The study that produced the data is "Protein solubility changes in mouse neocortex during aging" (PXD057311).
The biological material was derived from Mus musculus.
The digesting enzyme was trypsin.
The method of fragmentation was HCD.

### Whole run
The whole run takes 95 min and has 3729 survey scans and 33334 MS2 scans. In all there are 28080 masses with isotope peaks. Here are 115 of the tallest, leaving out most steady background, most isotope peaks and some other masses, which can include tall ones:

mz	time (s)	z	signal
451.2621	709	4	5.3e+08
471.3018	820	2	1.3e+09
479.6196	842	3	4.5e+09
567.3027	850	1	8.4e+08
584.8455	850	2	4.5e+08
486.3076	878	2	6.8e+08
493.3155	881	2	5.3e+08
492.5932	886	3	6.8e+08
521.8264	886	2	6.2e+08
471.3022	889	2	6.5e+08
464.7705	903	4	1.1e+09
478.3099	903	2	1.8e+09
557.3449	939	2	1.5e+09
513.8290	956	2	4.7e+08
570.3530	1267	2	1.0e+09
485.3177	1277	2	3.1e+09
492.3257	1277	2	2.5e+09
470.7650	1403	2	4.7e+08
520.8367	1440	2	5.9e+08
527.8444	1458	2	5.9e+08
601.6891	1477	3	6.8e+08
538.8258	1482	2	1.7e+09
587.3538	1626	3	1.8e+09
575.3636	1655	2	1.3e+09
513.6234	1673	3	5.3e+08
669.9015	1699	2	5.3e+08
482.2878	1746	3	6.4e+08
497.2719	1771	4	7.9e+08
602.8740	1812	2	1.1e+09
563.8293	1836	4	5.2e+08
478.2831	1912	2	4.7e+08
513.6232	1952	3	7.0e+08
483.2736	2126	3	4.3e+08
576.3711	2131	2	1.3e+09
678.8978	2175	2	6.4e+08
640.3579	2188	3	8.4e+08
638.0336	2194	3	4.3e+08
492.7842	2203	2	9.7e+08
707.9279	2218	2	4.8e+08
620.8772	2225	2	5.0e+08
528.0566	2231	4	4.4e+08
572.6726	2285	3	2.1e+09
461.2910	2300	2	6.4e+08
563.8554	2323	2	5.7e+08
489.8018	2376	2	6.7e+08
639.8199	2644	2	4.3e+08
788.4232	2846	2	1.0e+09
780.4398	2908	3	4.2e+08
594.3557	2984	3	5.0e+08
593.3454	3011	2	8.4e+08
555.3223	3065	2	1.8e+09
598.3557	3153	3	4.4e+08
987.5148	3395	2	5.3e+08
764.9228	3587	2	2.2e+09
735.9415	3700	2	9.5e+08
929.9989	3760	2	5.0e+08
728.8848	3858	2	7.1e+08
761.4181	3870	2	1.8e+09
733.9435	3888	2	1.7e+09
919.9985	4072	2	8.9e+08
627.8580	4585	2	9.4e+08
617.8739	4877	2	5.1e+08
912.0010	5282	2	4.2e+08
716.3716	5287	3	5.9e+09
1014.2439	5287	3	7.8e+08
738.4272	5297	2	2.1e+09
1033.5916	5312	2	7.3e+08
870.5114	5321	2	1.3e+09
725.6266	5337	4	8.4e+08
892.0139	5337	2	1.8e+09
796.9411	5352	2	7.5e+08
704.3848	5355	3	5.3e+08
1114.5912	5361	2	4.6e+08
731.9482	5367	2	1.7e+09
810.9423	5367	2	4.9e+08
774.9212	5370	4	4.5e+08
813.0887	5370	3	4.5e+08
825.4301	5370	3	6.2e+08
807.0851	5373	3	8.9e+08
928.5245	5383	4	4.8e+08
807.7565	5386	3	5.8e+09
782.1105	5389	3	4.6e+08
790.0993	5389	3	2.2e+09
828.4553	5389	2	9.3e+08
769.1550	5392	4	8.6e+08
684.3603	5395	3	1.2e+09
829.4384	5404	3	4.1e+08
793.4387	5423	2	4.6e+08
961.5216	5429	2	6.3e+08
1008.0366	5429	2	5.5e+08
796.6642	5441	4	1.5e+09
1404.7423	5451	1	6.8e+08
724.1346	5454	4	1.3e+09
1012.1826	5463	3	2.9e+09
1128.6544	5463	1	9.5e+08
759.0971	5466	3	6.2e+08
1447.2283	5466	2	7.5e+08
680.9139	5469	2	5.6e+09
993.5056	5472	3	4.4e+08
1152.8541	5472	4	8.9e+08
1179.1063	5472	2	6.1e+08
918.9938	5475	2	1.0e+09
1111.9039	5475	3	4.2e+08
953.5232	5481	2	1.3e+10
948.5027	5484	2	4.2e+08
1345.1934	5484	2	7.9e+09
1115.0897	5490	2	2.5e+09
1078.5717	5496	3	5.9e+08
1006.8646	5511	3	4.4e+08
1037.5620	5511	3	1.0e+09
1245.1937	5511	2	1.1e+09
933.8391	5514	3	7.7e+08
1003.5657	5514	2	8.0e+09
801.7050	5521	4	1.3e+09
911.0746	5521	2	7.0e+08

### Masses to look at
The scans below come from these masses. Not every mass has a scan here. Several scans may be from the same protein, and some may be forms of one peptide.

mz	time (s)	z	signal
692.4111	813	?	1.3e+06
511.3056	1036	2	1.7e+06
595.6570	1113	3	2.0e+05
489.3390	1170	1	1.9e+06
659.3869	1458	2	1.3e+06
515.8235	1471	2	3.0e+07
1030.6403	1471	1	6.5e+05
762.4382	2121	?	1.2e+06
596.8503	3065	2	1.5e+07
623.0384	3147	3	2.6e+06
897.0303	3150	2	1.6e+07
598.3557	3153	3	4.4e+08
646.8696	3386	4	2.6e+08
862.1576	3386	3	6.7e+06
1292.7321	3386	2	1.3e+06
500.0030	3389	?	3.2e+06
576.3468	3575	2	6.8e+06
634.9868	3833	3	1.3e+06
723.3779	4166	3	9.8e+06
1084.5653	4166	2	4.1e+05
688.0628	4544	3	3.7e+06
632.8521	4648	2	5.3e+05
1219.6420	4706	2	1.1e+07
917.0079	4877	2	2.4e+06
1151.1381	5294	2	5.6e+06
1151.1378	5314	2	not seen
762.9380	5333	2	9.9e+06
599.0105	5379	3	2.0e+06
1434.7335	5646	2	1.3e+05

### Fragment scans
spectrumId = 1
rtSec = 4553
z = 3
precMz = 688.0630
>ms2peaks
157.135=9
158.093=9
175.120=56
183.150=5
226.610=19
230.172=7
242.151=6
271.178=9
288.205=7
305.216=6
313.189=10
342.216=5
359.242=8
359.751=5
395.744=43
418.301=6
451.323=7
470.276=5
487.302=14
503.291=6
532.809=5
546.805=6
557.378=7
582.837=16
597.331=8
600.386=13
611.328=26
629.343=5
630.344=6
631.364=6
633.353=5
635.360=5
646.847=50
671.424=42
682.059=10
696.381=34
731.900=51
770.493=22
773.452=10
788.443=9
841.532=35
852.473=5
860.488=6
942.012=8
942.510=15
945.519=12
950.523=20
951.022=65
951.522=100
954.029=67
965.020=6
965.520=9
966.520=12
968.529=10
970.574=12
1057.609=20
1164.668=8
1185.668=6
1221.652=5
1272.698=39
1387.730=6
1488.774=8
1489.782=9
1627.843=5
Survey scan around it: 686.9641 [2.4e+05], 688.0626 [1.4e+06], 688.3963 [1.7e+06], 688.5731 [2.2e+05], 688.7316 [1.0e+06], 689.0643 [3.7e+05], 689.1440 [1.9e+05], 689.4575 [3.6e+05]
Interpretation: [TMTpro]-LRTDSQSEAVAIQAIR
ID confidence: very strong
Source protein: Arf-GAP with GTPase, ANK repeat and PH domain-containing protein 2 (Agap2, Q3UHD9)
Labelled peaks:
y_1 175.120
y_2 288.205
y_3 359.242
y_4 487.302
y_5 600.386
y_6 671.424
y_7 770.493
y_8 841.532
y_9 970.574
y_10 1057.609
y_11 1185.668
y_12 1272.698
y_13 1387.730
y_14 1488.774
b_1 418.301
b_4^2 395.744
b_6^2 503.291
b_7^2 546.805
b_8 1221.652
b_8^2 611.328
b_9^2 646.847
b_10^2 696.381
b_11^2 731.900
b_12^2 788.443
b_13^2 852.473
y_1-NH3 158.093
y_2-NH3 271.178
y_3-NH3 342.216
y_4-NH3 470.276
y_15-NH3 1627.843
b_2-NH3 557.378
b_4-NH3 773.452
b_5-NH3 860.488
precursor-H2O^3 682.059
int(IQ) 242.151
int(AIQ) 313.189
whole tag 305.216
y_14 13C 1489.782

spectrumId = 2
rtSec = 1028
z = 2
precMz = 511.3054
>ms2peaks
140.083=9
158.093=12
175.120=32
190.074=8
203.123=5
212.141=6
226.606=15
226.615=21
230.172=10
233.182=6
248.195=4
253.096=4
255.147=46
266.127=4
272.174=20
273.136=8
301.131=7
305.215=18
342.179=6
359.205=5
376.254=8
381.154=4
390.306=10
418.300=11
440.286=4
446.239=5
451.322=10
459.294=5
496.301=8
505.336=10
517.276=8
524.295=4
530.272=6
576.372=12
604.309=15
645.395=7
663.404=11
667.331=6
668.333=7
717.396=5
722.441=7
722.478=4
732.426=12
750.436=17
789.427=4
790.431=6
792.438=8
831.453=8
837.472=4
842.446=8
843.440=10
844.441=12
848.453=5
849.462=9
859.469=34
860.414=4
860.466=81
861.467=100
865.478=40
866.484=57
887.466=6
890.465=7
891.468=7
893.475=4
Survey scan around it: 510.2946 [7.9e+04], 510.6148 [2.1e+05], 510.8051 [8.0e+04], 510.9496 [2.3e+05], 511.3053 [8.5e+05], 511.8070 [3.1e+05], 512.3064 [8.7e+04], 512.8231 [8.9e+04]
Interpretation: [TMTpro]-ISASSPR
ID confidence: strong
Lower-ranked matches: [TMTpro]-LSASSPR (very weak)
The sequence fits with Ile and with Leu.
Source protein: Arf-GAP with GTPase, ANK repeat and PH domain-containing protein 2 (Agap2, Q3UHD9) (or a close relative)
Labelled peaks, assuming the first:
y_1 175.120
y_2 272.174
y_3 359.205
y_4 446.239
y_5 517.276
y_6 604.309
b_1 418.300
b_2 505.336
b_3 576.372
b_4 663.404
b_5 750.436
y_1-NH3 158.093
y_2-NH3 255.147
y_3-NH3 342.179
b_4-H2O 645.395
b_5-H2O 732.426
a_1 390.306
a_5 722.441
whole tag 305.215

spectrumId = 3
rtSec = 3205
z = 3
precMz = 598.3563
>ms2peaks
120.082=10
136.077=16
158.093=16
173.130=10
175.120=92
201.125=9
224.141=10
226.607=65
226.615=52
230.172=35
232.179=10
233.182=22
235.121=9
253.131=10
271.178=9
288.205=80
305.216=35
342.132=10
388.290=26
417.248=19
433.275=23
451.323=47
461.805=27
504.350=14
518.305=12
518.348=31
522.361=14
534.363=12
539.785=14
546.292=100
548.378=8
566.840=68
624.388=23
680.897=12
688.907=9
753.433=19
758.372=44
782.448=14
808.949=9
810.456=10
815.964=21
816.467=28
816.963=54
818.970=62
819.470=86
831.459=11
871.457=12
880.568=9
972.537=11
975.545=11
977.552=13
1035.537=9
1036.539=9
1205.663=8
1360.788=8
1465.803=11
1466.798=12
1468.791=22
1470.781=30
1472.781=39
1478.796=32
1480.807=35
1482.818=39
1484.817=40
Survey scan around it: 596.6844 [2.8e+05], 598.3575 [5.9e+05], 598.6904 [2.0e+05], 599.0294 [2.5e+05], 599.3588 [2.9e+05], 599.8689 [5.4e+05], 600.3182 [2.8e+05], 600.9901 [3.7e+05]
Interpretation: [TMTpro]-QGK[TMTpro]IPDEELR
ID confidence: very strong
Source protein: Endophilin-A1 (Sh3gl2, Q62420) (or a close relative)
Labelled peaks:
y_1 175.120
y_2 288.205
y_3 417.248
y_4 546.292
y_6 758.372
y_7 871.457
y_9 1360.788
y_9^2 680.897
b_1 433.275
b_3^2 461.805
b_4^2 518.348
b_6^2 624.388
b_7^2 688.907
b_8^2 753.433
y_1-NH3 158.093
y_2-NH3 271.178
int(PDE) 342.132
whole tag 305.216

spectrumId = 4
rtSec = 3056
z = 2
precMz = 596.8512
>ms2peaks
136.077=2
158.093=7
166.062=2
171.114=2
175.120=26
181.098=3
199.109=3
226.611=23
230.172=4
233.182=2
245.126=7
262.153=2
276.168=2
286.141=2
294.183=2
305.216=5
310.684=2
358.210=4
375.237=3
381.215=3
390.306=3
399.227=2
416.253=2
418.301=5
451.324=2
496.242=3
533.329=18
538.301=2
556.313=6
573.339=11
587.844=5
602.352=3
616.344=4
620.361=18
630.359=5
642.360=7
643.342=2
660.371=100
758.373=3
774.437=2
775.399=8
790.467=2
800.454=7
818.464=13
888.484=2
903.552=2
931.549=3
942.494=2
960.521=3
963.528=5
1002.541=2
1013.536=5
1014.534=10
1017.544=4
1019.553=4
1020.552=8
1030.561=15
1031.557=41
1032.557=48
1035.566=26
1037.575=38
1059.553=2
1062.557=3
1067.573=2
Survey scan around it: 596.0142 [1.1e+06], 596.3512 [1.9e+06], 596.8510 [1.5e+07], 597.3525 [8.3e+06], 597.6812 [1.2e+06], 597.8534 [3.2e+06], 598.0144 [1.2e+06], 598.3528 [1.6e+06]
Interpretation: [TMTpro]-LDSPTLSR
ID confidence: very strong
Source protein: Sodium/hydrogen exchanger 1 (Slc9a1, Q61165)
Labelled peaks:
y_1 175.120
y_2 262.153
y_3 375.237
y_5 573.339
y_6 660.371
y_7 775.399
b_1 418.301
b_2 533.329
b_3 620.361
b_5 818.464
b_6 931.549
y_1-NH3 158.093
y_2-NH3 245.126
y_3-NH3 358.210
y_5-NH3 556.313
y_6-H2O 642.360
y_6-NH3 643.342
y_7-NH3 758.373
b_3-H2O 602.352
b_5-H2O 800.454
a_1 390.306
a_5 790.467
a_6 903.552
precursor-H2O^2 587.844
int(PT-CO) 171.114
int(PT-H2O) 181.098
int(PT) 199.109
int(SPT) 286.141
int(SPTL) 399.227
whole tag 305.216

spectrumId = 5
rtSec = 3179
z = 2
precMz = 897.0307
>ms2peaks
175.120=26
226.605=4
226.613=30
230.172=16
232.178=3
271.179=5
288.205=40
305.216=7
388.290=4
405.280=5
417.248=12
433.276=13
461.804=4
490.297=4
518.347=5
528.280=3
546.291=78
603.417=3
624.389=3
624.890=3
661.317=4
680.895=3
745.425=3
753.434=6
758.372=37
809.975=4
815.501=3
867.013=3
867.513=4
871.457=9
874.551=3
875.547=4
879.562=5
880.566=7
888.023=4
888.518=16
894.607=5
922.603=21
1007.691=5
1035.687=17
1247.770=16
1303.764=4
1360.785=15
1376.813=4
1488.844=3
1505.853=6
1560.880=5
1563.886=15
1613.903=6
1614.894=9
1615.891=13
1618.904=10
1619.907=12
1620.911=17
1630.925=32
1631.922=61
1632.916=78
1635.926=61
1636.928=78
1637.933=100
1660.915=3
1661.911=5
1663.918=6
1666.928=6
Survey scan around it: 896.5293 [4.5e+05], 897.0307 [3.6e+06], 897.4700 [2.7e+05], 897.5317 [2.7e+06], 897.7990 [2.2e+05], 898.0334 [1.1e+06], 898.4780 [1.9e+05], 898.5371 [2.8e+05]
Same neutral mass as scan 3, in a different charge state and at about the same time. The peaks in common include scan 3's y_1, y_2, y_3, y_4, y_6, y_7, y_9 and y_9^2.
Interpretation: [TMTpro]-QGK[TMTpro]IPDEELR
ID confidence: very strong
Source protein: Endophilin-A1 (Sh3gl2, Q62420) (or a close relative)
Labelled peaks:
y_1 175.120
y_2 288.205
y_3 417.248
y_4 546.291
y_5 661.317
y_6 758.372
y_7 871.457
y_8 1303.764
y_9 1360.785
y_9^2 680.895
b_1 433.276
b_2 490.297
b_3 922.603
b_4 1035.687
b_6 1247.770
b_6^2 624.389
b_7 1376.813
b_8 1505.853
b_8^2 753.434
b_9^2 809.975
y_2-NH3 271.179
y_4-H2O 528.280
a_1 405.280
a_3 894.607
a_4 1007.691
precursor-H2O^2 888.023
precursor-NH3^2 888.518
int(GK[TMTpro]I) 603.417
whole tag 305.216
b_6^2 13C 624.890

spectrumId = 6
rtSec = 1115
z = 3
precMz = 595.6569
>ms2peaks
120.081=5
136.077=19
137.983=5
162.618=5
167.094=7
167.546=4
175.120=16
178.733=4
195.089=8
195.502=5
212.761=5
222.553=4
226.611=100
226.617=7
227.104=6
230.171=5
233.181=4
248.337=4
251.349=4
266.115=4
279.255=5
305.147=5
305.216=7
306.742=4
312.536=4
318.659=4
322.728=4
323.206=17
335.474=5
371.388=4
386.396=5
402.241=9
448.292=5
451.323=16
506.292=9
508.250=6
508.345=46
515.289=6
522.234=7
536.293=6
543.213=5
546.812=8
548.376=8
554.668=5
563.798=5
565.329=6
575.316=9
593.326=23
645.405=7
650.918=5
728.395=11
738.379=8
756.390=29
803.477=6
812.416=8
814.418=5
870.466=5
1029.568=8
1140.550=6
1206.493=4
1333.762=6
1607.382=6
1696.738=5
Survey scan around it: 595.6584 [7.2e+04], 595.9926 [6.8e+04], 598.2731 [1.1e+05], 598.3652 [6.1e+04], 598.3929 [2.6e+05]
Interpretation: [TMTpro]-NSSYPETGHGK[TMTpro]
ID confidence: very strong
Source protein: Cyclin-dependent kinase 17 (Cdk17, Q8K0D0)
Labelled peaks:
y_1 451.323
y_2 508.345
y_3 645.405
y_3^2 323.206
y_5 803.477
y_5^2 402.241
y_7 1029.568
y_7^2 515.289
b_2 506.292
b_3 593.326
b_4 756.390
b_8 1140.550
b_3-H2O 575.316
b_4-H2O 738.379
a_3 565.329
a_4 728.395
int(PETGH) 522.234
imm(Y) 136.077
whole tag 305.216

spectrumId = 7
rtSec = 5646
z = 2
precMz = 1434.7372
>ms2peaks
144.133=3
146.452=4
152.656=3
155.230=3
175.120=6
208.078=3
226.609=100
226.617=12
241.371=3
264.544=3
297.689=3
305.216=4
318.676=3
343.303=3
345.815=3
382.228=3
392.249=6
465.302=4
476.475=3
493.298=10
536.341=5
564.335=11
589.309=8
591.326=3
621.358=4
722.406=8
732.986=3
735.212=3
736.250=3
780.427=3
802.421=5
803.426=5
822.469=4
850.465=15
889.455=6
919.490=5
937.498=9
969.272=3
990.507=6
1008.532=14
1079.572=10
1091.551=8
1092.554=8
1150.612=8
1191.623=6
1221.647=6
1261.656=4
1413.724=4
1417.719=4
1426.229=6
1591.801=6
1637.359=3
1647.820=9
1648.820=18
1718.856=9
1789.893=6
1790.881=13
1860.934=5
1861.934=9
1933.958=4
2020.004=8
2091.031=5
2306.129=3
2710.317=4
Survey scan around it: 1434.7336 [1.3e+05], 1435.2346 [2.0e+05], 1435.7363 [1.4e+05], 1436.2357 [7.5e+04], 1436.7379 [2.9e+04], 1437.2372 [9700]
Interpretation: [TMTpro]-STAGTGASAAAAGGGGSAAVTTSGGVGAGAGTR
ID confidence: very strong
Source protein: Arf-GAP with GTPase, ANK repeat and PH domain-containing protein 2 (Agap2, Q3UHD9)
Labelled peaks:
y_1 175.120
y_7 589.309
y_10 802.421
y_11 889.455
y_12 990.507
y_13 1091.551
y_15 1261.656
y_21 1647.820
y_22 1718.856
y_23 1789.893
y_24 1860.934
b_1 392.249
b_2 493.298
b_3 564.335
b_4 621.358
b_5 722.406
b_7 850.465
b_8 937.498
b_9 1008.532
b_10 1079.572
b_11 1150.612
b_12 1221.647
b_8-H2O 919.490
a_2 465.302
a_3 536.341
a_7 822.469
precursor-NH3^2 1426.229
whole tag 305.216
y_13 13C 1092.554
y_24 13C 1861.934

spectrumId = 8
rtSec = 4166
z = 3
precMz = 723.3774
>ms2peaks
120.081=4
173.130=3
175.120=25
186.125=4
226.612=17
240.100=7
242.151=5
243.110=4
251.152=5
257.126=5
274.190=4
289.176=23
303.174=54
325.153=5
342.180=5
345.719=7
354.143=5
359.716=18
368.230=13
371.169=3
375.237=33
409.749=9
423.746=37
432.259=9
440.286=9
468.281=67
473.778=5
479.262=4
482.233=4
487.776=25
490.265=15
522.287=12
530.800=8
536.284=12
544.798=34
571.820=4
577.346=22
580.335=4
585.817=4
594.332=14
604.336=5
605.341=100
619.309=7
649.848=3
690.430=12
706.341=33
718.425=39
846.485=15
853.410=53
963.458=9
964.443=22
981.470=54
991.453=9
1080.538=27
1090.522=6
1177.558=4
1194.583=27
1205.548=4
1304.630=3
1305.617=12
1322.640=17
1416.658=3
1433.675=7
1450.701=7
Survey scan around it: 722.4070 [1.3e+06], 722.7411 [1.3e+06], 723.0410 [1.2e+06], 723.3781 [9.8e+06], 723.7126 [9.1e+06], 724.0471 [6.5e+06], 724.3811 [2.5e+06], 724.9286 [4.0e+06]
Interpretation: [TMTpro]-YHLQQNVQFSEDTVR
ID confidence: very strong
Source protein: Serine/threonine-protein kinase 32C (Stk32c, Q8QZV4)
Labelled peaks:
y_1 175.120
y_2 274.190
y_3 375.237
y_4 490.265
y_5 619.309
y_6 706.341
y_7 853.410
y_8 981.470
y_9 1080.538
y_10 1194.583
y_11 1322.640
y_12 1450.701
b_1 468.281
b_2 605.341
b_2^2 303.174
b_3 718.425
b_3^2 359.716
b_4 846.485
b_4^2 423.746
b_5^2 487.776
b_6^2 544.798
b_7^2 594.332
y_8-H2O 963.458
y_8-NH3 964.443
y_8-H2O^2 482.233
y_10-NH3 1177.558
y_11-H2O 1304.630
y_11-NH3 1305.617
y_12-NH3 1433.675
b_5-NH3^2 479.262
b_6-NH3^2 536.284
b_7-NH3^2 585.817
b_8-NH3^2 649.848
a_1 440.286
a_2 577.346
a_3 690.430
int(LQ) 242.151
int(QN) 243.110
int(HL) 251.152
int(QQ) 257.126
int(QNV) 342.180
int(QQN) 371.169
imm(F) 120.081

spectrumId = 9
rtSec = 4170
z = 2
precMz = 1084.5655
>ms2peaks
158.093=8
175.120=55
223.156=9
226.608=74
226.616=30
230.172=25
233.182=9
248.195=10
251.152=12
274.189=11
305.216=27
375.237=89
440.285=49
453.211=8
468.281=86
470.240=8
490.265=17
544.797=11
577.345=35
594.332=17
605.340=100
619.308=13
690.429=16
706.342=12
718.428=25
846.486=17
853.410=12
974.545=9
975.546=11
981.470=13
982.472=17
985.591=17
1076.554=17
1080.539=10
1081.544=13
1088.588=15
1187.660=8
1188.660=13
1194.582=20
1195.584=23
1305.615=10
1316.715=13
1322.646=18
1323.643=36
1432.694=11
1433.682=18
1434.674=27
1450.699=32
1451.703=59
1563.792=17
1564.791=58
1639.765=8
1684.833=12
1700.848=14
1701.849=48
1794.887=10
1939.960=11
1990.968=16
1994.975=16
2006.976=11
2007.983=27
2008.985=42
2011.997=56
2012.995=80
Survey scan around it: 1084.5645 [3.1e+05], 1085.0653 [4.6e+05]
The same neutral mass as scan 8, in a different charge state and at about the same time. Shared peaks include scan 8's y_5, y_6, y_7, y_8, y_9, y_10, y_11 and y_12.
Interpretation: [TMTpro]-YHLQQNVQFSEDTVR
ID confidence: very strong
Source protein: Serine/threonine-protein kinase 32C (Stk32c, Q8QZV4)
Labelled peaks:
y_1 175.120
y_2 274.189
y_3 375.237
y_4 490.265
y_5 619.308
y_6 706.342
y_7 853.410
y_8 981.470
y_9 1080.539
y_10 1194.582
y_11 1322.646
y_12 1450.699
y_13 1563.792
y_14 1700.848
b_1 468.281
b_2 605.340
b_3 718.428
b_4 846.486
b_5 974.545
b_6 1088.588
b_7 1187.660
b_7^2 594.332
y_1-NH3 158.093
y_11-NH3 1305.615
y_12-H2O 1432.694
y_12-NH3 1433.682
a_1 440.285
a_2 577.345
a_3 690.429
int(HL-CO) 223.156
int(HL) 251.152
int(QQNV) 470.240
whole tag 305.216
y_9 13C 1081.544
y_10 13C 1195.584
y_12-NH3 13C 1434.674

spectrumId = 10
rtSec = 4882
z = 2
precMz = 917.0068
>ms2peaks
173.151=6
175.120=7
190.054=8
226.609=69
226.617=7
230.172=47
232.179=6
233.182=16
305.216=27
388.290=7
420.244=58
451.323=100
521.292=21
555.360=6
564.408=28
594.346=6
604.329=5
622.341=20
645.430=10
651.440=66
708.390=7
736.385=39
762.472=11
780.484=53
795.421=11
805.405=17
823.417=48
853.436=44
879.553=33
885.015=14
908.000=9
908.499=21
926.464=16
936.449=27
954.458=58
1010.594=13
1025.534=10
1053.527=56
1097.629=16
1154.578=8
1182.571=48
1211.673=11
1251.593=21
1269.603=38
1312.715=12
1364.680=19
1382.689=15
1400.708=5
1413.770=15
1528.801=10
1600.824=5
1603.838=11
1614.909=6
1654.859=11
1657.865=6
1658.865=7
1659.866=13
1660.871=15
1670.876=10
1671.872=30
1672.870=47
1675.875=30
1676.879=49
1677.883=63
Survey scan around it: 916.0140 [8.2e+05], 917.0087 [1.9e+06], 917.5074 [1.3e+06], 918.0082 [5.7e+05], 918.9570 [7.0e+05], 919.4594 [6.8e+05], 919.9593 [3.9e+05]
Interpretation: [TMTpro]-DTTNSMVESIK[TMTpro]
ID confidence: very strong
Source protein: Oxysterol-binding protein-related protein 9 (Osbpl9, A2A8Z1)
Labelled peaks:
y_1 451.323
y_2 564.408
y_3 651.440
y_4 780.484
y_5 879.553
y_6 1010.594
y_7 1097.629
y_8 1211.673
y_9 1312.715
y_10 1413.770
b_1 420.244
b_2 521.292
b_3 622.341
b_4 736.385
b_5 823.417
b_6 954.458
b_7 1053.527
b_8 1182.571
b_9 1269.603
b_10 1382.689
y_4-H2O 762.472
b_3-H2O 604.329
b_5-H2O 805.405
b_6-H2O 936.449
b_9-H2O 1251.593
b_10-H2O 1364.680
a_3 594.346
a_4 708.390
a_5 795.421
a_6 926.464
a_7 1025.534
a_8 1154.578
precursor-H2O^2 908.000
precursor-NH3^2 908.499
whole tag 305.216

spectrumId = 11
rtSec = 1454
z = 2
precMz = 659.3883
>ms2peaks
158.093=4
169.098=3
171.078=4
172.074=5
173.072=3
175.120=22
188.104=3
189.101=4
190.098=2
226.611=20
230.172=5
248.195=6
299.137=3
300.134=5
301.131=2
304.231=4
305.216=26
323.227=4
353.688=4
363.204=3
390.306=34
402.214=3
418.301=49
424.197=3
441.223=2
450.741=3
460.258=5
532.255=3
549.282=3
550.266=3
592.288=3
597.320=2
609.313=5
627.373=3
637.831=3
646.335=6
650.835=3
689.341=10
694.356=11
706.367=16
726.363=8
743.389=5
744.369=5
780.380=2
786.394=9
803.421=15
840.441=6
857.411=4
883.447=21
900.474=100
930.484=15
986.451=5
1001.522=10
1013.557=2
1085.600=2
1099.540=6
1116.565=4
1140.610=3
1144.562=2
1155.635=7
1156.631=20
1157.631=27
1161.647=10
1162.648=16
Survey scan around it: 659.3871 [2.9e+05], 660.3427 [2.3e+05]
Interpretation: [TMTpro]-IPPPPAHER
ID confidence: very strong
Source protein: Isoform 12 of Potassium voltage-gated channel subfamily KQT member 2 (Kcnq2, Q9Z351-12) (or a close relative)
Labelled peaks:
y_1 175.120
y_3 441.223
y_5 609.313
y_6 706.367
y_6^2 353.688
y_7 803.421
y_7^2 402.214
y_8 900.474
y_8^2 450.741
b_1 418.301
y_1-NH3 158.093
y_3-NH3 424.197
y_5-NH3 592.288
y_6-NH3 689.341
y_7-NH3 786.394
y_8-NH3 883.447
a_1 390.306
int(PA) 169.098
int(PPPA) 363.204
int(PPPPA) 460.258
int(PPAHE) 532.255
int(PPPPAH) 597.320
whole tag 305.216

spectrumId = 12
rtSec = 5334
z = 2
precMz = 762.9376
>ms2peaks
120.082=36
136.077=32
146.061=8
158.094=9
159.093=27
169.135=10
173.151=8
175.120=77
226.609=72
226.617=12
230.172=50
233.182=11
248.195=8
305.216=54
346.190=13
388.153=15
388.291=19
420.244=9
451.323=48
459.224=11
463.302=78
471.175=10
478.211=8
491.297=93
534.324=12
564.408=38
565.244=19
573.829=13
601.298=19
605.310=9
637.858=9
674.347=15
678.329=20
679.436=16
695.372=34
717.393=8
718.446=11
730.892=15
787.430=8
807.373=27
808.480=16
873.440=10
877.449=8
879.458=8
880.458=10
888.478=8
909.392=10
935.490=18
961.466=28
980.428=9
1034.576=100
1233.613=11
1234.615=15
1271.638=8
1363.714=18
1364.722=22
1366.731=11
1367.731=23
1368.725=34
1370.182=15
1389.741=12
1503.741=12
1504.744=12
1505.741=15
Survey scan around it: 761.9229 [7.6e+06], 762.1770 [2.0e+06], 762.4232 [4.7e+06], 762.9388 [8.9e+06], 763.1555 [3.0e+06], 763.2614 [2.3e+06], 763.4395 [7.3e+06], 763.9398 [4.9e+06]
Interpretation: [TMTpro]-WPEEDLK[TMTpro]
ID confidence: very strong
Source protein: Mevalonate kinase (Mvk, Q9R008)
Labelled peaks:
y_1 451.323
y_2 564.408
y_3 679.436
y_4 808.480
y_6 1034.576
b_1 491.297
b_3 717.393
b_5 961.466
a_1 463.302
int(PEED) 471.175
imm(W) 159.093
whole tag 305.216

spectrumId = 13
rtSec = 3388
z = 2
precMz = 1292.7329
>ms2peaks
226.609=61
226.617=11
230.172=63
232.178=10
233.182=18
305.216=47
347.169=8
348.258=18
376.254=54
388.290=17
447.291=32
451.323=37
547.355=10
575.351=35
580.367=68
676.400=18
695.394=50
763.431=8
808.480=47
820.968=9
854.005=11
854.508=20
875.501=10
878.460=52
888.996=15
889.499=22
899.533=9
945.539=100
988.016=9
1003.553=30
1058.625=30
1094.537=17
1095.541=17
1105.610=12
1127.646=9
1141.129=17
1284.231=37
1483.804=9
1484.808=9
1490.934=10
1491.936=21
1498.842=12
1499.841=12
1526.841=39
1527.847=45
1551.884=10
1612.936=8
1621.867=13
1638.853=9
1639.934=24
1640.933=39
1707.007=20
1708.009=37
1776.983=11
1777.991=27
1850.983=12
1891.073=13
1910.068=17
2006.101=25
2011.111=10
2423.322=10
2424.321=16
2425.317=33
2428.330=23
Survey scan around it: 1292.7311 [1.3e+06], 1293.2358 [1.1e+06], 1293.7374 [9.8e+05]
Interpretation: [TMTpro]-AAQTSDSEK[TMTpro]IHLDEK[TMTpro]
ID confidence: very strong
Source protein: Transaldolase (Taldo1, Q93092)
Labelled peaks:
y_1 451.323
y_2 580.367
y_3 695.394
y_4 808.480
y_5 945.539
y_6 1058.625
y_7 1490.934
y_9 1707.007
y_9^2 854.005
b_1 376.254
b_2 447.291
b_3 575.351
b_4 676.400
b_5 763.431
b_6 878.460
b_8 1094.537
b_9 1526.841
b_10 1639.934
b_11 1776.983
b_11^2 888.996
a_1 348.258
a_3 547.355
a_9 1498.842
whole tag 305.216
y_9^2 13C 854.508
b_11^2 13C 889.499
b_8 13C 1095.541
a_9 13C 1499.841
b_9 13C 1527.847
b_10 13C 1640.933
y_9 13C 1708.009

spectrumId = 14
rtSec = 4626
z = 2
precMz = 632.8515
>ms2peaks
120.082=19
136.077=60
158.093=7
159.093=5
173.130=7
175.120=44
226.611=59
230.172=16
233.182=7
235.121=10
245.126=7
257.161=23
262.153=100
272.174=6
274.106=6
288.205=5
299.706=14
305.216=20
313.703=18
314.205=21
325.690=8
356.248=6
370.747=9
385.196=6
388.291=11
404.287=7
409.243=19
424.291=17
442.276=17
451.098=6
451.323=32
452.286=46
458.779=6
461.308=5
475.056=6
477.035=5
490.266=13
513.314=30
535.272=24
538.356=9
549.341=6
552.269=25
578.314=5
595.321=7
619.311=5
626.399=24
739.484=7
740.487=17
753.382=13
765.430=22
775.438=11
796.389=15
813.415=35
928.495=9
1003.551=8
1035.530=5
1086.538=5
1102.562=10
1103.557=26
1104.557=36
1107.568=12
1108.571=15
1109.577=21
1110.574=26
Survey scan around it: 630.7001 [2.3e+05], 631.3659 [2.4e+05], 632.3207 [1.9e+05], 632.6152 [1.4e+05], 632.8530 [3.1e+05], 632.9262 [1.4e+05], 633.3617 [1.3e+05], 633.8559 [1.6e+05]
Interpretation: [TMTpro]-FPPELDSR
ID confidence: very strong
Source protein: Golgin subfamily A member 7B (GOLGA7B, Q9D428)
Labelled peaks:
y_1 175.120
y_2 262.153
y_4 490.266
y_5 619.311
y_7 813.415
b_1 452.286
b_2 549.341
b_4 775.438
b_6 1003.551
y_1-NH3 158.093
y_2-NH3 245.126
y_7-NH3 796.389
a_1 424.291
int(PPELD) 552.269
imm(F) 120.082
whole tag 305.216

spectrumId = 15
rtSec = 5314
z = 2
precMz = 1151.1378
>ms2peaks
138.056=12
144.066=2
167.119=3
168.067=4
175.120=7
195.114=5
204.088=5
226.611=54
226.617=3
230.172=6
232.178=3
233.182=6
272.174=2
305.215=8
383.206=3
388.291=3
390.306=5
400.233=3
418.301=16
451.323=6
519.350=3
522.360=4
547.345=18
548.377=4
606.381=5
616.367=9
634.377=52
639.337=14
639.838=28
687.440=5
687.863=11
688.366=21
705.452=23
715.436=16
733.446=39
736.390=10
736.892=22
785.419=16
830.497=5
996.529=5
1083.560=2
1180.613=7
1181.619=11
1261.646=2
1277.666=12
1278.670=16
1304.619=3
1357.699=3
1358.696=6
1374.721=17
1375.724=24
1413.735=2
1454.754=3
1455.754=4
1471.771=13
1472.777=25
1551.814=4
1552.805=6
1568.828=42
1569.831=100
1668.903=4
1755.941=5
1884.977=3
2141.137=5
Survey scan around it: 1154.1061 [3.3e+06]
Interpretation: [TMTpro]-LESVPPPPPSPSAAAAGAPGAR
ID confidence: very strong
Source protein: Arf-GAP with GTPase, ANK repeat and PH domain-containing protein 2 (Agap2, Q3UHD9)
Labelled peaks:
y_1 175.120
y_4 400.233
y_12 996.529
y_13 1083.560
y_14 1180.613
y_15 1277.666
y_15^2 639.337
y_16 1374.721
y_16^2 687.863
y_17 1471.771
y_17^2 736.390
y_18 1568.828
b_1 418.301
b_2 547.345
b_3 634.377
b_4 733.446
b_5 830.497
y_4-NH3 383.206
y_16-NH3 1357.699
y_17-NH3 1454.754
y_18-NH3 1551.814
b_3-H2O 616.367
b_4-H2O 715.436
a_1 390.306
a_2 519.350
a_3 606.381
a_4 705.452
int(PP-CO) 167.119
int(PP) 195.114
whole tag 305.215
y_15 13C 1278.670
y_16 13C 1375.724
y_17-NH3 13C 1455.754
y_18-NH3 13C 1552.805

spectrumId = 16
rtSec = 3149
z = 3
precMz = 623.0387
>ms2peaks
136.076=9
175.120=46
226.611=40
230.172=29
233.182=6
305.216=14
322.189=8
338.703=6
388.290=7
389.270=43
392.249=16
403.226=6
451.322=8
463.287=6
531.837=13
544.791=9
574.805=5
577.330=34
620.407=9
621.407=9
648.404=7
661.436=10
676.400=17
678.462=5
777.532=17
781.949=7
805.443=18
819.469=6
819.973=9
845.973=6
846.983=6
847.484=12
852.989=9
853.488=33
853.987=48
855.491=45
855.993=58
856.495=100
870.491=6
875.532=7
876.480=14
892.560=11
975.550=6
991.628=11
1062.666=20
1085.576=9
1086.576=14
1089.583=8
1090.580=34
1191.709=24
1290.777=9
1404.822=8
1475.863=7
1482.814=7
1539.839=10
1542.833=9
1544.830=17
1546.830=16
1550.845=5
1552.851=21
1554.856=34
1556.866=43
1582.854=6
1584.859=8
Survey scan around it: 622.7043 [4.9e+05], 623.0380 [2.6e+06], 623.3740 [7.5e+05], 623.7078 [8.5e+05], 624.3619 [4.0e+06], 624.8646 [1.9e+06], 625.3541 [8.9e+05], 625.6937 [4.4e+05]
Interpretation: [TMTpro]-SANVEAVDVAK[TMTpro]R
ID confidence: very strong
Source protein: Glycine dehydrogenase (decarboxylating), mitochondrial (Gldc, Q91W43)
Labelled peaks:
y_1 175.120
y_3 678.462
y_4 777.532
y_4^2 389.270
y_5 892.560
y_6 991.628
y_7 1062.666
y_7^2 531.837
y_8 1191.709
y_9 1290.777
y_10 1404.822
y_11 1475.863
b_1 392.249
b_2 463.287
b_3 577.330
b_4 676.400
b_5 805.443
b_6 876.480
b_7 975.550
b_8 1090.580
y_3-NH3 661.436
y_5-NH3 875.532
a_4 648.404
whole tag 305.216

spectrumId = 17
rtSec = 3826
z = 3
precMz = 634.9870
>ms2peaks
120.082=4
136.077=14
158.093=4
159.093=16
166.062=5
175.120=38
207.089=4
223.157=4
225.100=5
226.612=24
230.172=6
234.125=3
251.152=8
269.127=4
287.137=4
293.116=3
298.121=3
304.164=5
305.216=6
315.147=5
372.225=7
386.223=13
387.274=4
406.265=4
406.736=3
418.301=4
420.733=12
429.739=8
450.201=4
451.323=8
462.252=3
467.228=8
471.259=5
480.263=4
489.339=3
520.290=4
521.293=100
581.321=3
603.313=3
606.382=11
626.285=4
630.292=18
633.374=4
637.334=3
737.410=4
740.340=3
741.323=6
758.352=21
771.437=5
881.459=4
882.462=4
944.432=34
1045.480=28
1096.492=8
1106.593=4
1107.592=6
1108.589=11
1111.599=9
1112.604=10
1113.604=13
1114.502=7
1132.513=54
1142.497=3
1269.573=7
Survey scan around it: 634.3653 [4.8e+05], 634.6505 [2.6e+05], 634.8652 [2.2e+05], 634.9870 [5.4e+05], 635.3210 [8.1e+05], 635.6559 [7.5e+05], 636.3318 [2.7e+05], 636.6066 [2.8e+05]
Interpretation: [TMTpro]-TDLHSTWQYYER
ID confidence: very strong
Source protein: Isoform 12 of Potassium voltage-gated channel subfamily KQT member 2 (Kcnq2, Q9Z351-12) (or a close relative)
Labelled peaks:
y_1 175.120
y_2 304.164
y_3 467.228
y_4 630.292
y_5 758.352
y_6 944.432
y_7 1045.480
y_8 1132.513
y_9 1269.573
b_1 406.265
b_2 521.293
b_4 771.437
b_4^2 386.223
b_5^2 429.739
b_6^2 480.263
b_8^2 637.334
y_1-NH3 158.093
y_2-NH3 287.137
y_3-NH3 450.201
y_5-H2O 740.340
y_5-NH3 741.323
y_8-H2O 1114.502
y_9-H2O^2 626.285
b_5-H2O^2 420.733
b_6-H2O^2 471.259
a_3 606.382
int(HS-H2O) 207.089
int(LH-CO) 223.157
int(HS) 225.100
int(LH) 251.152
int(YE) 293.116
int(WQ) 315.147
imm(Y) 136.077
imm(W) 159.093
whole tag 305.216

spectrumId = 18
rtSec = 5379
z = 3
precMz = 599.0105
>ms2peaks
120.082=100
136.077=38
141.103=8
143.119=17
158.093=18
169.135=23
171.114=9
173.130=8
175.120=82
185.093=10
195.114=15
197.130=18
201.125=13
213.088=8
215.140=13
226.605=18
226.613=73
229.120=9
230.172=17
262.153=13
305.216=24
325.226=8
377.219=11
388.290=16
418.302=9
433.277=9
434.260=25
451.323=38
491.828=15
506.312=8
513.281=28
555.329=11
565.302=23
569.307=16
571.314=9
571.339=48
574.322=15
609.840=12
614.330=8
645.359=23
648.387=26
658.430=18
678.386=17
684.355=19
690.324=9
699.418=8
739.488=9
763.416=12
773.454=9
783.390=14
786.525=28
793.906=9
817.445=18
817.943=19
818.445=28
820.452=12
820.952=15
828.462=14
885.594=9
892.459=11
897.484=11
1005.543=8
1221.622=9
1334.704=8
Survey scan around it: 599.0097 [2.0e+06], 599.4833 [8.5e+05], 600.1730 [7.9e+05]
Interpretation: [TMTpro]-RISEIEDAAFLAR
ID confidence: very strong
Source protein: Erlin-1 (Erlin1, Q91X78)
Labelled peaks:
y_1 175.120
y_4 506.312
y_6 648.387
y_7 763.416
y_8 892.459
y_9 1005.543
y_11 1221.622
y_12 1334.704
b_7^2 574.322
b_8^2 609.840
b_9^2 645.359
y_1-NH3 158.093
b_4-NH3 773.454
imm(F) 120.082
whole tag 305.216

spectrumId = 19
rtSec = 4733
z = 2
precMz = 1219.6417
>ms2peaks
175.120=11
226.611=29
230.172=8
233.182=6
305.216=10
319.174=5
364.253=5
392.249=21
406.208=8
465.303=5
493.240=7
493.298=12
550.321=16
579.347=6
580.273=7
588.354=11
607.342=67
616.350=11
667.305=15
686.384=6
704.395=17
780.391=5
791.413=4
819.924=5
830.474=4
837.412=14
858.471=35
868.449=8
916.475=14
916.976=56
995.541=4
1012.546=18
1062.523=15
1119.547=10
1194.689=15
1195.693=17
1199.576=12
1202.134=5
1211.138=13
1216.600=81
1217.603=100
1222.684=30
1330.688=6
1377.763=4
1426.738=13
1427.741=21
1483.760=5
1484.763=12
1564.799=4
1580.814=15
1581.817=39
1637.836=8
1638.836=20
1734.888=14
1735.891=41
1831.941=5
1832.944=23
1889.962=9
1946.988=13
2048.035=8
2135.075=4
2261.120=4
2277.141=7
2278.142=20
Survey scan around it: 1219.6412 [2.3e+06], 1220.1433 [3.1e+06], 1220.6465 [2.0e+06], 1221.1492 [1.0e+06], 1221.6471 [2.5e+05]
Interpretation: [TMTpro]-STGGPPGPGPLPGPQGLSSSSGSR
ID confidence: very strong
Source protein: Arf-GAP with GTPase, ANK repeat and PH domain-containing protein 2 (Agap2, Q3UHD9)
Labelled peaks:
y_1 175.120
y_3 319.174
y_4 406.208
y_5 493.240
y_6 580.273
y_7 667.305
y_8 780.391
y_9 837.412
y_11 1062.523
y_12 1119.547
y_13 1216.600
y_15 1426.738
y_16 1483.760
y_17 1580.814
y_18 1637.836
y_19 1734.888
y_20 1831.941
y_20^2 916.475
b_1 392.249
b_2 493.298
b_3 550.321
b_4 607.342
b_5 704.395
b_7 858.471
b_9 1012.546
b_11 1222.684
y_13-NH3 1199.576
b_5-H2O 686.384
a_1 364.253
a_2 465.303
a_4 579.347
a_7 830.474
a_11 1194.689
precursor-NH3^2 1211.138
whole tag 305.216
a_11 13C 1195.693
y_13 13C 1217.603
y_15 13C 1427.741

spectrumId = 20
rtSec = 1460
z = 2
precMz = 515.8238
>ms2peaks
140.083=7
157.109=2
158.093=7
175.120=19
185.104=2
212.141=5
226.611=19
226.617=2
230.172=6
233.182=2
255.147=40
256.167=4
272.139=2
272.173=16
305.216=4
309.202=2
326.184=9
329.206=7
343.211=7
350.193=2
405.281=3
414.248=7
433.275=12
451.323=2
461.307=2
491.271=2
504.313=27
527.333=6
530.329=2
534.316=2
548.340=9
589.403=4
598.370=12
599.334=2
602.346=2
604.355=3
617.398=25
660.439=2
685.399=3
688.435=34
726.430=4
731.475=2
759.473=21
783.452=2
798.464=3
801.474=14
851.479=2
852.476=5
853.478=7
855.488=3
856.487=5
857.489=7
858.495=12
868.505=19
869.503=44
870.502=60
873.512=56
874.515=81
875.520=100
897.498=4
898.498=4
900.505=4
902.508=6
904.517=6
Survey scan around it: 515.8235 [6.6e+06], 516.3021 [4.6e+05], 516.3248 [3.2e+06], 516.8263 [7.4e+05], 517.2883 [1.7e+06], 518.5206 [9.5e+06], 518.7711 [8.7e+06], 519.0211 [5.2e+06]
Interpretation: [TMTpro]-QALAAPR
ID confidence: very strong
Source protein: Vacuolar protein sorting-associated protein 51 homolog (Vps51, Q3UVL4)
Labelled peaks:
y_1 175.120
y_2 272.173
y_3 343.211
y_4 414.248
y_5 527.333
y_6 598.370
b_1 433.275
b_2 504.313
b_3 617.398
b_4 688.435
b_5 759.473
y_1-H2O 157.109
y_1-NH3 158.093
y_2-NH3 255.147
y_3-NH3 326.184
a_1 405.281
a_3 589.403
a_4 660.439
a_5 731.475
int(ALA) 256.167
whole tag 305.216

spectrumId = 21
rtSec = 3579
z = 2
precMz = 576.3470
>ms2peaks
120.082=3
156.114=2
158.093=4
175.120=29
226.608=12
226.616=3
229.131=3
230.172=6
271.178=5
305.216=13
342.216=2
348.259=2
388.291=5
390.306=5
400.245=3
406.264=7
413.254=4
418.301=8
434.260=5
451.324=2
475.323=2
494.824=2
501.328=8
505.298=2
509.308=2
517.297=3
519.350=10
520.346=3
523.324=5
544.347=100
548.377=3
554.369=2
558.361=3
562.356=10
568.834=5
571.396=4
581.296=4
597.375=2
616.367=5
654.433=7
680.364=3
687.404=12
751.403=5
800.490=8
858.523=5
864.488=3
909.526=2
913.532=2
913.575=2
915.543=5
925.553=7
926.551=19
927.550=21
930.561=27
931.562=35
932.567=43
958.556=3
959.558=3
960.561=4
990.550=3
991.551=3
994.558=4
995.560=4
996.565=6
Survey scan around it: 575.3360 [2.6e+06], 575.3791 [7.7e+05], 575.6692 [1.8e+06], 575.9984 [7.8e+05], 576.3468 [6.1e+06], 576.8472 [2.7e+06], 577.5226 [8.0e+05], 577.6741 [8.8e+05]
Interpretation: [TMTpro]-EM[Oxidation]VALLR
ID confidence: strong
Source protein: Serine/threonine-protein kinase 32C (Stk32c, Q8QZV4)
Labelled peaks:
y_1 175.120
y_5 571.396
b_1 434.260
b_2 581.296
b_3 680.364
b_4 751.403
b_5 864.488
y_1-NH3 158.093
y_2-NH3 271.178
y_5-NH3 554.369
y_6-CH4SO 654.433
b_2-CH4SO 517.297
b_3-CH4SO 616.367
b_4-CH4SO 687.404
b_5-CH4SO 800.490
b_6-CH4SO 913.575
b_6-H2O 959.558
a_1 406.264
precursor-CH4SO^2 544.347
whole tag 305.216
b_6-H2O 13C 960.561

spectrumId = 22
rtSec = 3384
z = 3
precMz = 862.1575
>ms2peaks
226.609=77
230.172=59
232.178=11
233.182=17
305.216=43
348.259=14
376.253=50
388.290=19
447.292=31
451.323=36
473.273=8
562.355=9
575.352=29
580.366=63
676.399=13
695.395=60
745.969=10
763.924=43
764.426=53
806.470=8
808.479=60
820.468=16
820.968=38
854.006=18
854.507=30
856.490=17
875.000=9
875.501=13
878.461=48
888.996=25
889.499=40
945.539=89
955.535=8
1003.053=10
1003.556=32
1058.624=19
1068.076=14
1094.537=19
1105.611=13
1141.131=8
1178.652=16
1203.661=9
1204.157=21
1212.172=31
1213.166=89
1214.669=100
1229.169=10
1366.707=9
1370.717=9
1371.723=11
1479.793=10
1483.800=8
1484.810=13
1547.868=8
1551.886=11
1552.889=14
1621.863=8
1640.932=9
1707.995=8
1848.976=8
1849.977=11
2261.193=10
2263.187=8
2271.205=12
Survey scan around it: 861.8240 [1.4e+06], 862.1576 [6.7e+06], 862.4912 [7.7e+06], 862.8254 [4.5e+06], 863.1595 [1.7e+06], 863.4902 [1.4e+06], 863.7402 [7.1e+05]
Same neutral mass as scan 13, at another charge and at about the same time. Recurring here: scan 13's b_11^2, y_1, y_2, y_3, y_4, y_5, y_6 and y_9^2.
Interpretation: [TMTpro]-AAQTSDSEK[TMTpro]IHLDEK[TMTpro]
ID confidence: very strong
Source protein: Transaldolase (Taldo1, Q93092)
Labelled peaks:
y_1 451.323
y_2 580.366
y_3 695.395
y_4 808.479
y_5 945.539
y_5^2 473.273
y_6 1058.624
y_7^2 745.969
y_9^2 854.006
b_1 376.253
b_2 447.292
b_3 575.352
b_4 676.399
b_6 878.461
b_8 1094.537
b_9^2 763.924
b_10^2 820.468
b_11^2 888.996
b_13^2 1003.053
y_2-H2O 562.355
a_1 348.259
precursor-NH3^3 856.490
whole tag 305.216
b_9^2 13C 764.426
y_9^2 13C 854.507
b_11^2 13C 889.499

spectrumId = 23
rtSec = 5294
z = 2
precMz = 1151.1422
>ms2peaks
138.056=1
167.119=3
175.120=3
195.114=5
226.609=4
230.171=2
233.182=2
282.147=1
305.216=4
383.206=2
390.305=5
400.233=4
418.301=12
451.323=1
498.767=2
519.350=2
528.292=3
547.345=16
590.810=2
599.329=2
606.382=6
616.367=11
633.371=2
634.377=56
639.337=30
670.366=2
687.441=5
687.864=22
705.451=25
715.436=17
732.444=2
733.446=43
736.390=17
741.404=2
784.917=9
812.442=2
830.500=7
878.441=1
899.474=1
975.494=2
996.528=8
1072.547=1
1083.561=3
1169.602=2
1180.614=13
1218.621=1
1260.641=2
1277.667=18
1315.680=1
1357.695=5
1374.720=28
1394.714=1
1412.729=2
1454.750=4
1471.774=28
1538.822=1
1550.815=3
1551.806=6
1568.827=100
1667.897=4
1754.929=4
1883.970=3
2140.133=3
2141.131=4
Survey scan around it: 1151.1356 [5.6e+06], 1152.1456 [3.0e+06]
The same precursor as scan 15 and at about the same time. Recurring here: that scan's y_14, y_15, y_15^2, y_16, y_16^2, y_17, y_17^2 and y_18.
Interpretation: [TMTpro]-LESVPPPPPSPSAAAAGAPGAR
ID confidence: very strong
Source protein: Arf-GAP with GTPase, ANK repeat and PH domain-containing protein 2 (Agap2, Q3UHD9)
Labelled peaks:
y_1 175.120
y_4 400.233
y_6 528.292
y_7 599.329
y_8 670.366
y_9 741.404
y_10 812.442
y_11 899.474
y_12 996.528
y_12^2 498.767
y_13 1083.561
y_14 1180.614
y_14^2 590.810
y_15 1277.667
y_15^2 639.337
y_16 1374.720
y_16^2 687.864
y_17 1471.774
y_17^2 736.390
y_18 1568.827
y_18^2 784.917
y_19 1667.897
y_20 1754.929
y_21 1883.970
b_1 418.301
b_2 547.345
b_3 634.377
b_4 733.446
b_5 830.500
y_4-NH3 383.206
y_15-NH3 1260.641
y_16-NH3 1357.695
y_17-NH3 1454.750
y_18-H2O 1550.815
y_18-NH3 1551.806
b_3-H2O 616.367
b_4-H2O 715.436
a_1 390.305
a_2 519.350
a_3 606.382
a_4 705.451
int(PP-CO) 167.119
int(PP) 195.114
int(PPS) 282.147
whole tag 305.216

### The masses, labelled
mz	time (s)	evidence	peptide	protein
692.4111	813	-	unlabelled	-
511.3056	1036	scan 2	[TMTpro]-ISASSPR	Agap2 (or a close relative)
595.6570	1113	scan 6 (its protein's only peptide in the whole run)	[TMTpro]-NSSYPETGHGK[TMTpro]	Cdk17 (rests on one peptide)
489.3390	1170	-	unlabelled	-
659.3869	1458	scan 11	[TMTpro]-IPPPPAHER	Kcnq2 (or a close relative)
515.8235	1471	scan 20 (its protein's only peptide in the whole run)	[TMTpro]-QALAAPR	Vps51 (rests on one peptide)
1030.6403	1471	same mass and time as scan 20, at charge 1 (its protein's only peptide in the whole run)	[TMTpro]-QALAAPR	Vps51 (rests on one peptide)
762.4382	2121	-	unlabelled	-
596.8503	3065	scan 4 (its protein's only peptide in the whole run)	[TMTpro]-LDSPTLSR	Slc9a1 (rests on one peptide)
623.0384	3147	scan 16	[TMTpro]-SANVEAVDVAK[TMTpro]R	Gldc
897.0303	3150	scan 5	[TMTpro]-QGK[TMTpro]IPDEELR	Sh3gl2 (or a close relative)
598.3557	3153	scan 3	[TMTpro]-QGK[TMTpro]IPDEELR	Sh3gl2 (or a close relative)
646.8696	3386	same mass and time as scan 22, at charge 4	[TMTpro]-AAQTSDSEK[TMTpro]IHLDEK[TMTpro]	Taldo1
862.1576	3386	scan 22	[TMTpro]-AAQTSDSEK[TMTpro]IHLDEK[TMTpro]	Taldo1
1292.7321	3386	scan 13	[TMTpro]-AAQTSDSEK[TMTpro]IHLDEK[TMTpro]	Taldo1
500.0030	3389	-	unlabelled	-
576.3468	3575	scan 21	[TMTpro]-EM[Oxidation]VALLR	Stk32c
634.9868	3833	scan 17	[TMTpro]-TDLHSTWQYYER	Kcnq2 (or a close relative)
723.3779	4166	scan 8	[TMTpro]-YHLQQNVQFSEDTVR	Stk32c
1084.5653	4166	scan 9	[TMTpro]-YHLQQNVQFSEDTVR	Stk32c
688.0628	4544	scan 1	[TMTpro]-LRTDSQSEAVAIQAIR	Agap2
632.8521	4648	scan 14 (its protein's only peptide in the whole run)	[TMTpro]-FPPELDSR	GOLGA7B (rests on one peptide)
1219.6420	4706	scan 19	[TMTpro]-STGGPPGPGPLPGPQGLSSSSGSR	Agap2
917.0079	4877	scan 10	[TMTpro]-DTTNSMVESIK[TMTpro]	Osbpl9
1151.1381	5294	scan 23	[TMTpro]-LESVPPPPPSPSAAAAGAPGAR	Agap2
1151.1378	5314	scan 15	[TMTpro]-LESVPPPPPSPSAAAAGAPGAR	Agap2
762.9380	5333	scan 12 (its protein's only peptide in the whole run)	[TMTpro]-WPEEDLK[TMTpro]	Mvk (rests on one peptide)
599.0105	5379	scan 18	[TMTpro]-RISEIEDAAFLAR	Erlin1
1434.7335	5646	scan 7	[TMTpro]-STAGTGASAAAAGGGGSAAVTTSGGVGAGAGTR	Agap2

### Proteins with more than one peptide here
- Scans 1, 2, 7, 15, 19 and 23: 5 peptides of Arf-GAP with GTPase, ANK repeat and PH domain-containing protein 2 (Agap2, Q3UHD9). These scans cover residues 24-45, 226-258, 349-372, 513-519 and 917-932 of its 1186 residues. 1 of the peptides could also come from a close relative.
- Scans 8, 9 and 21: 2 peptides of Serine/threonine-protein kinase 32C (Stk32c, Q8QZV4). These scans cover residues 181-195 and 325-331 of its 488 residues.
- Scans 11 and 17: 2 peptides of Isoform 12 of Potassium voltage-gated channel subfamily KQT member 2 (Kcnq2, Q9Z351-12). These scans cover residues 354-365 and 740-748 of its 870 residues. Each could also come from a close relative.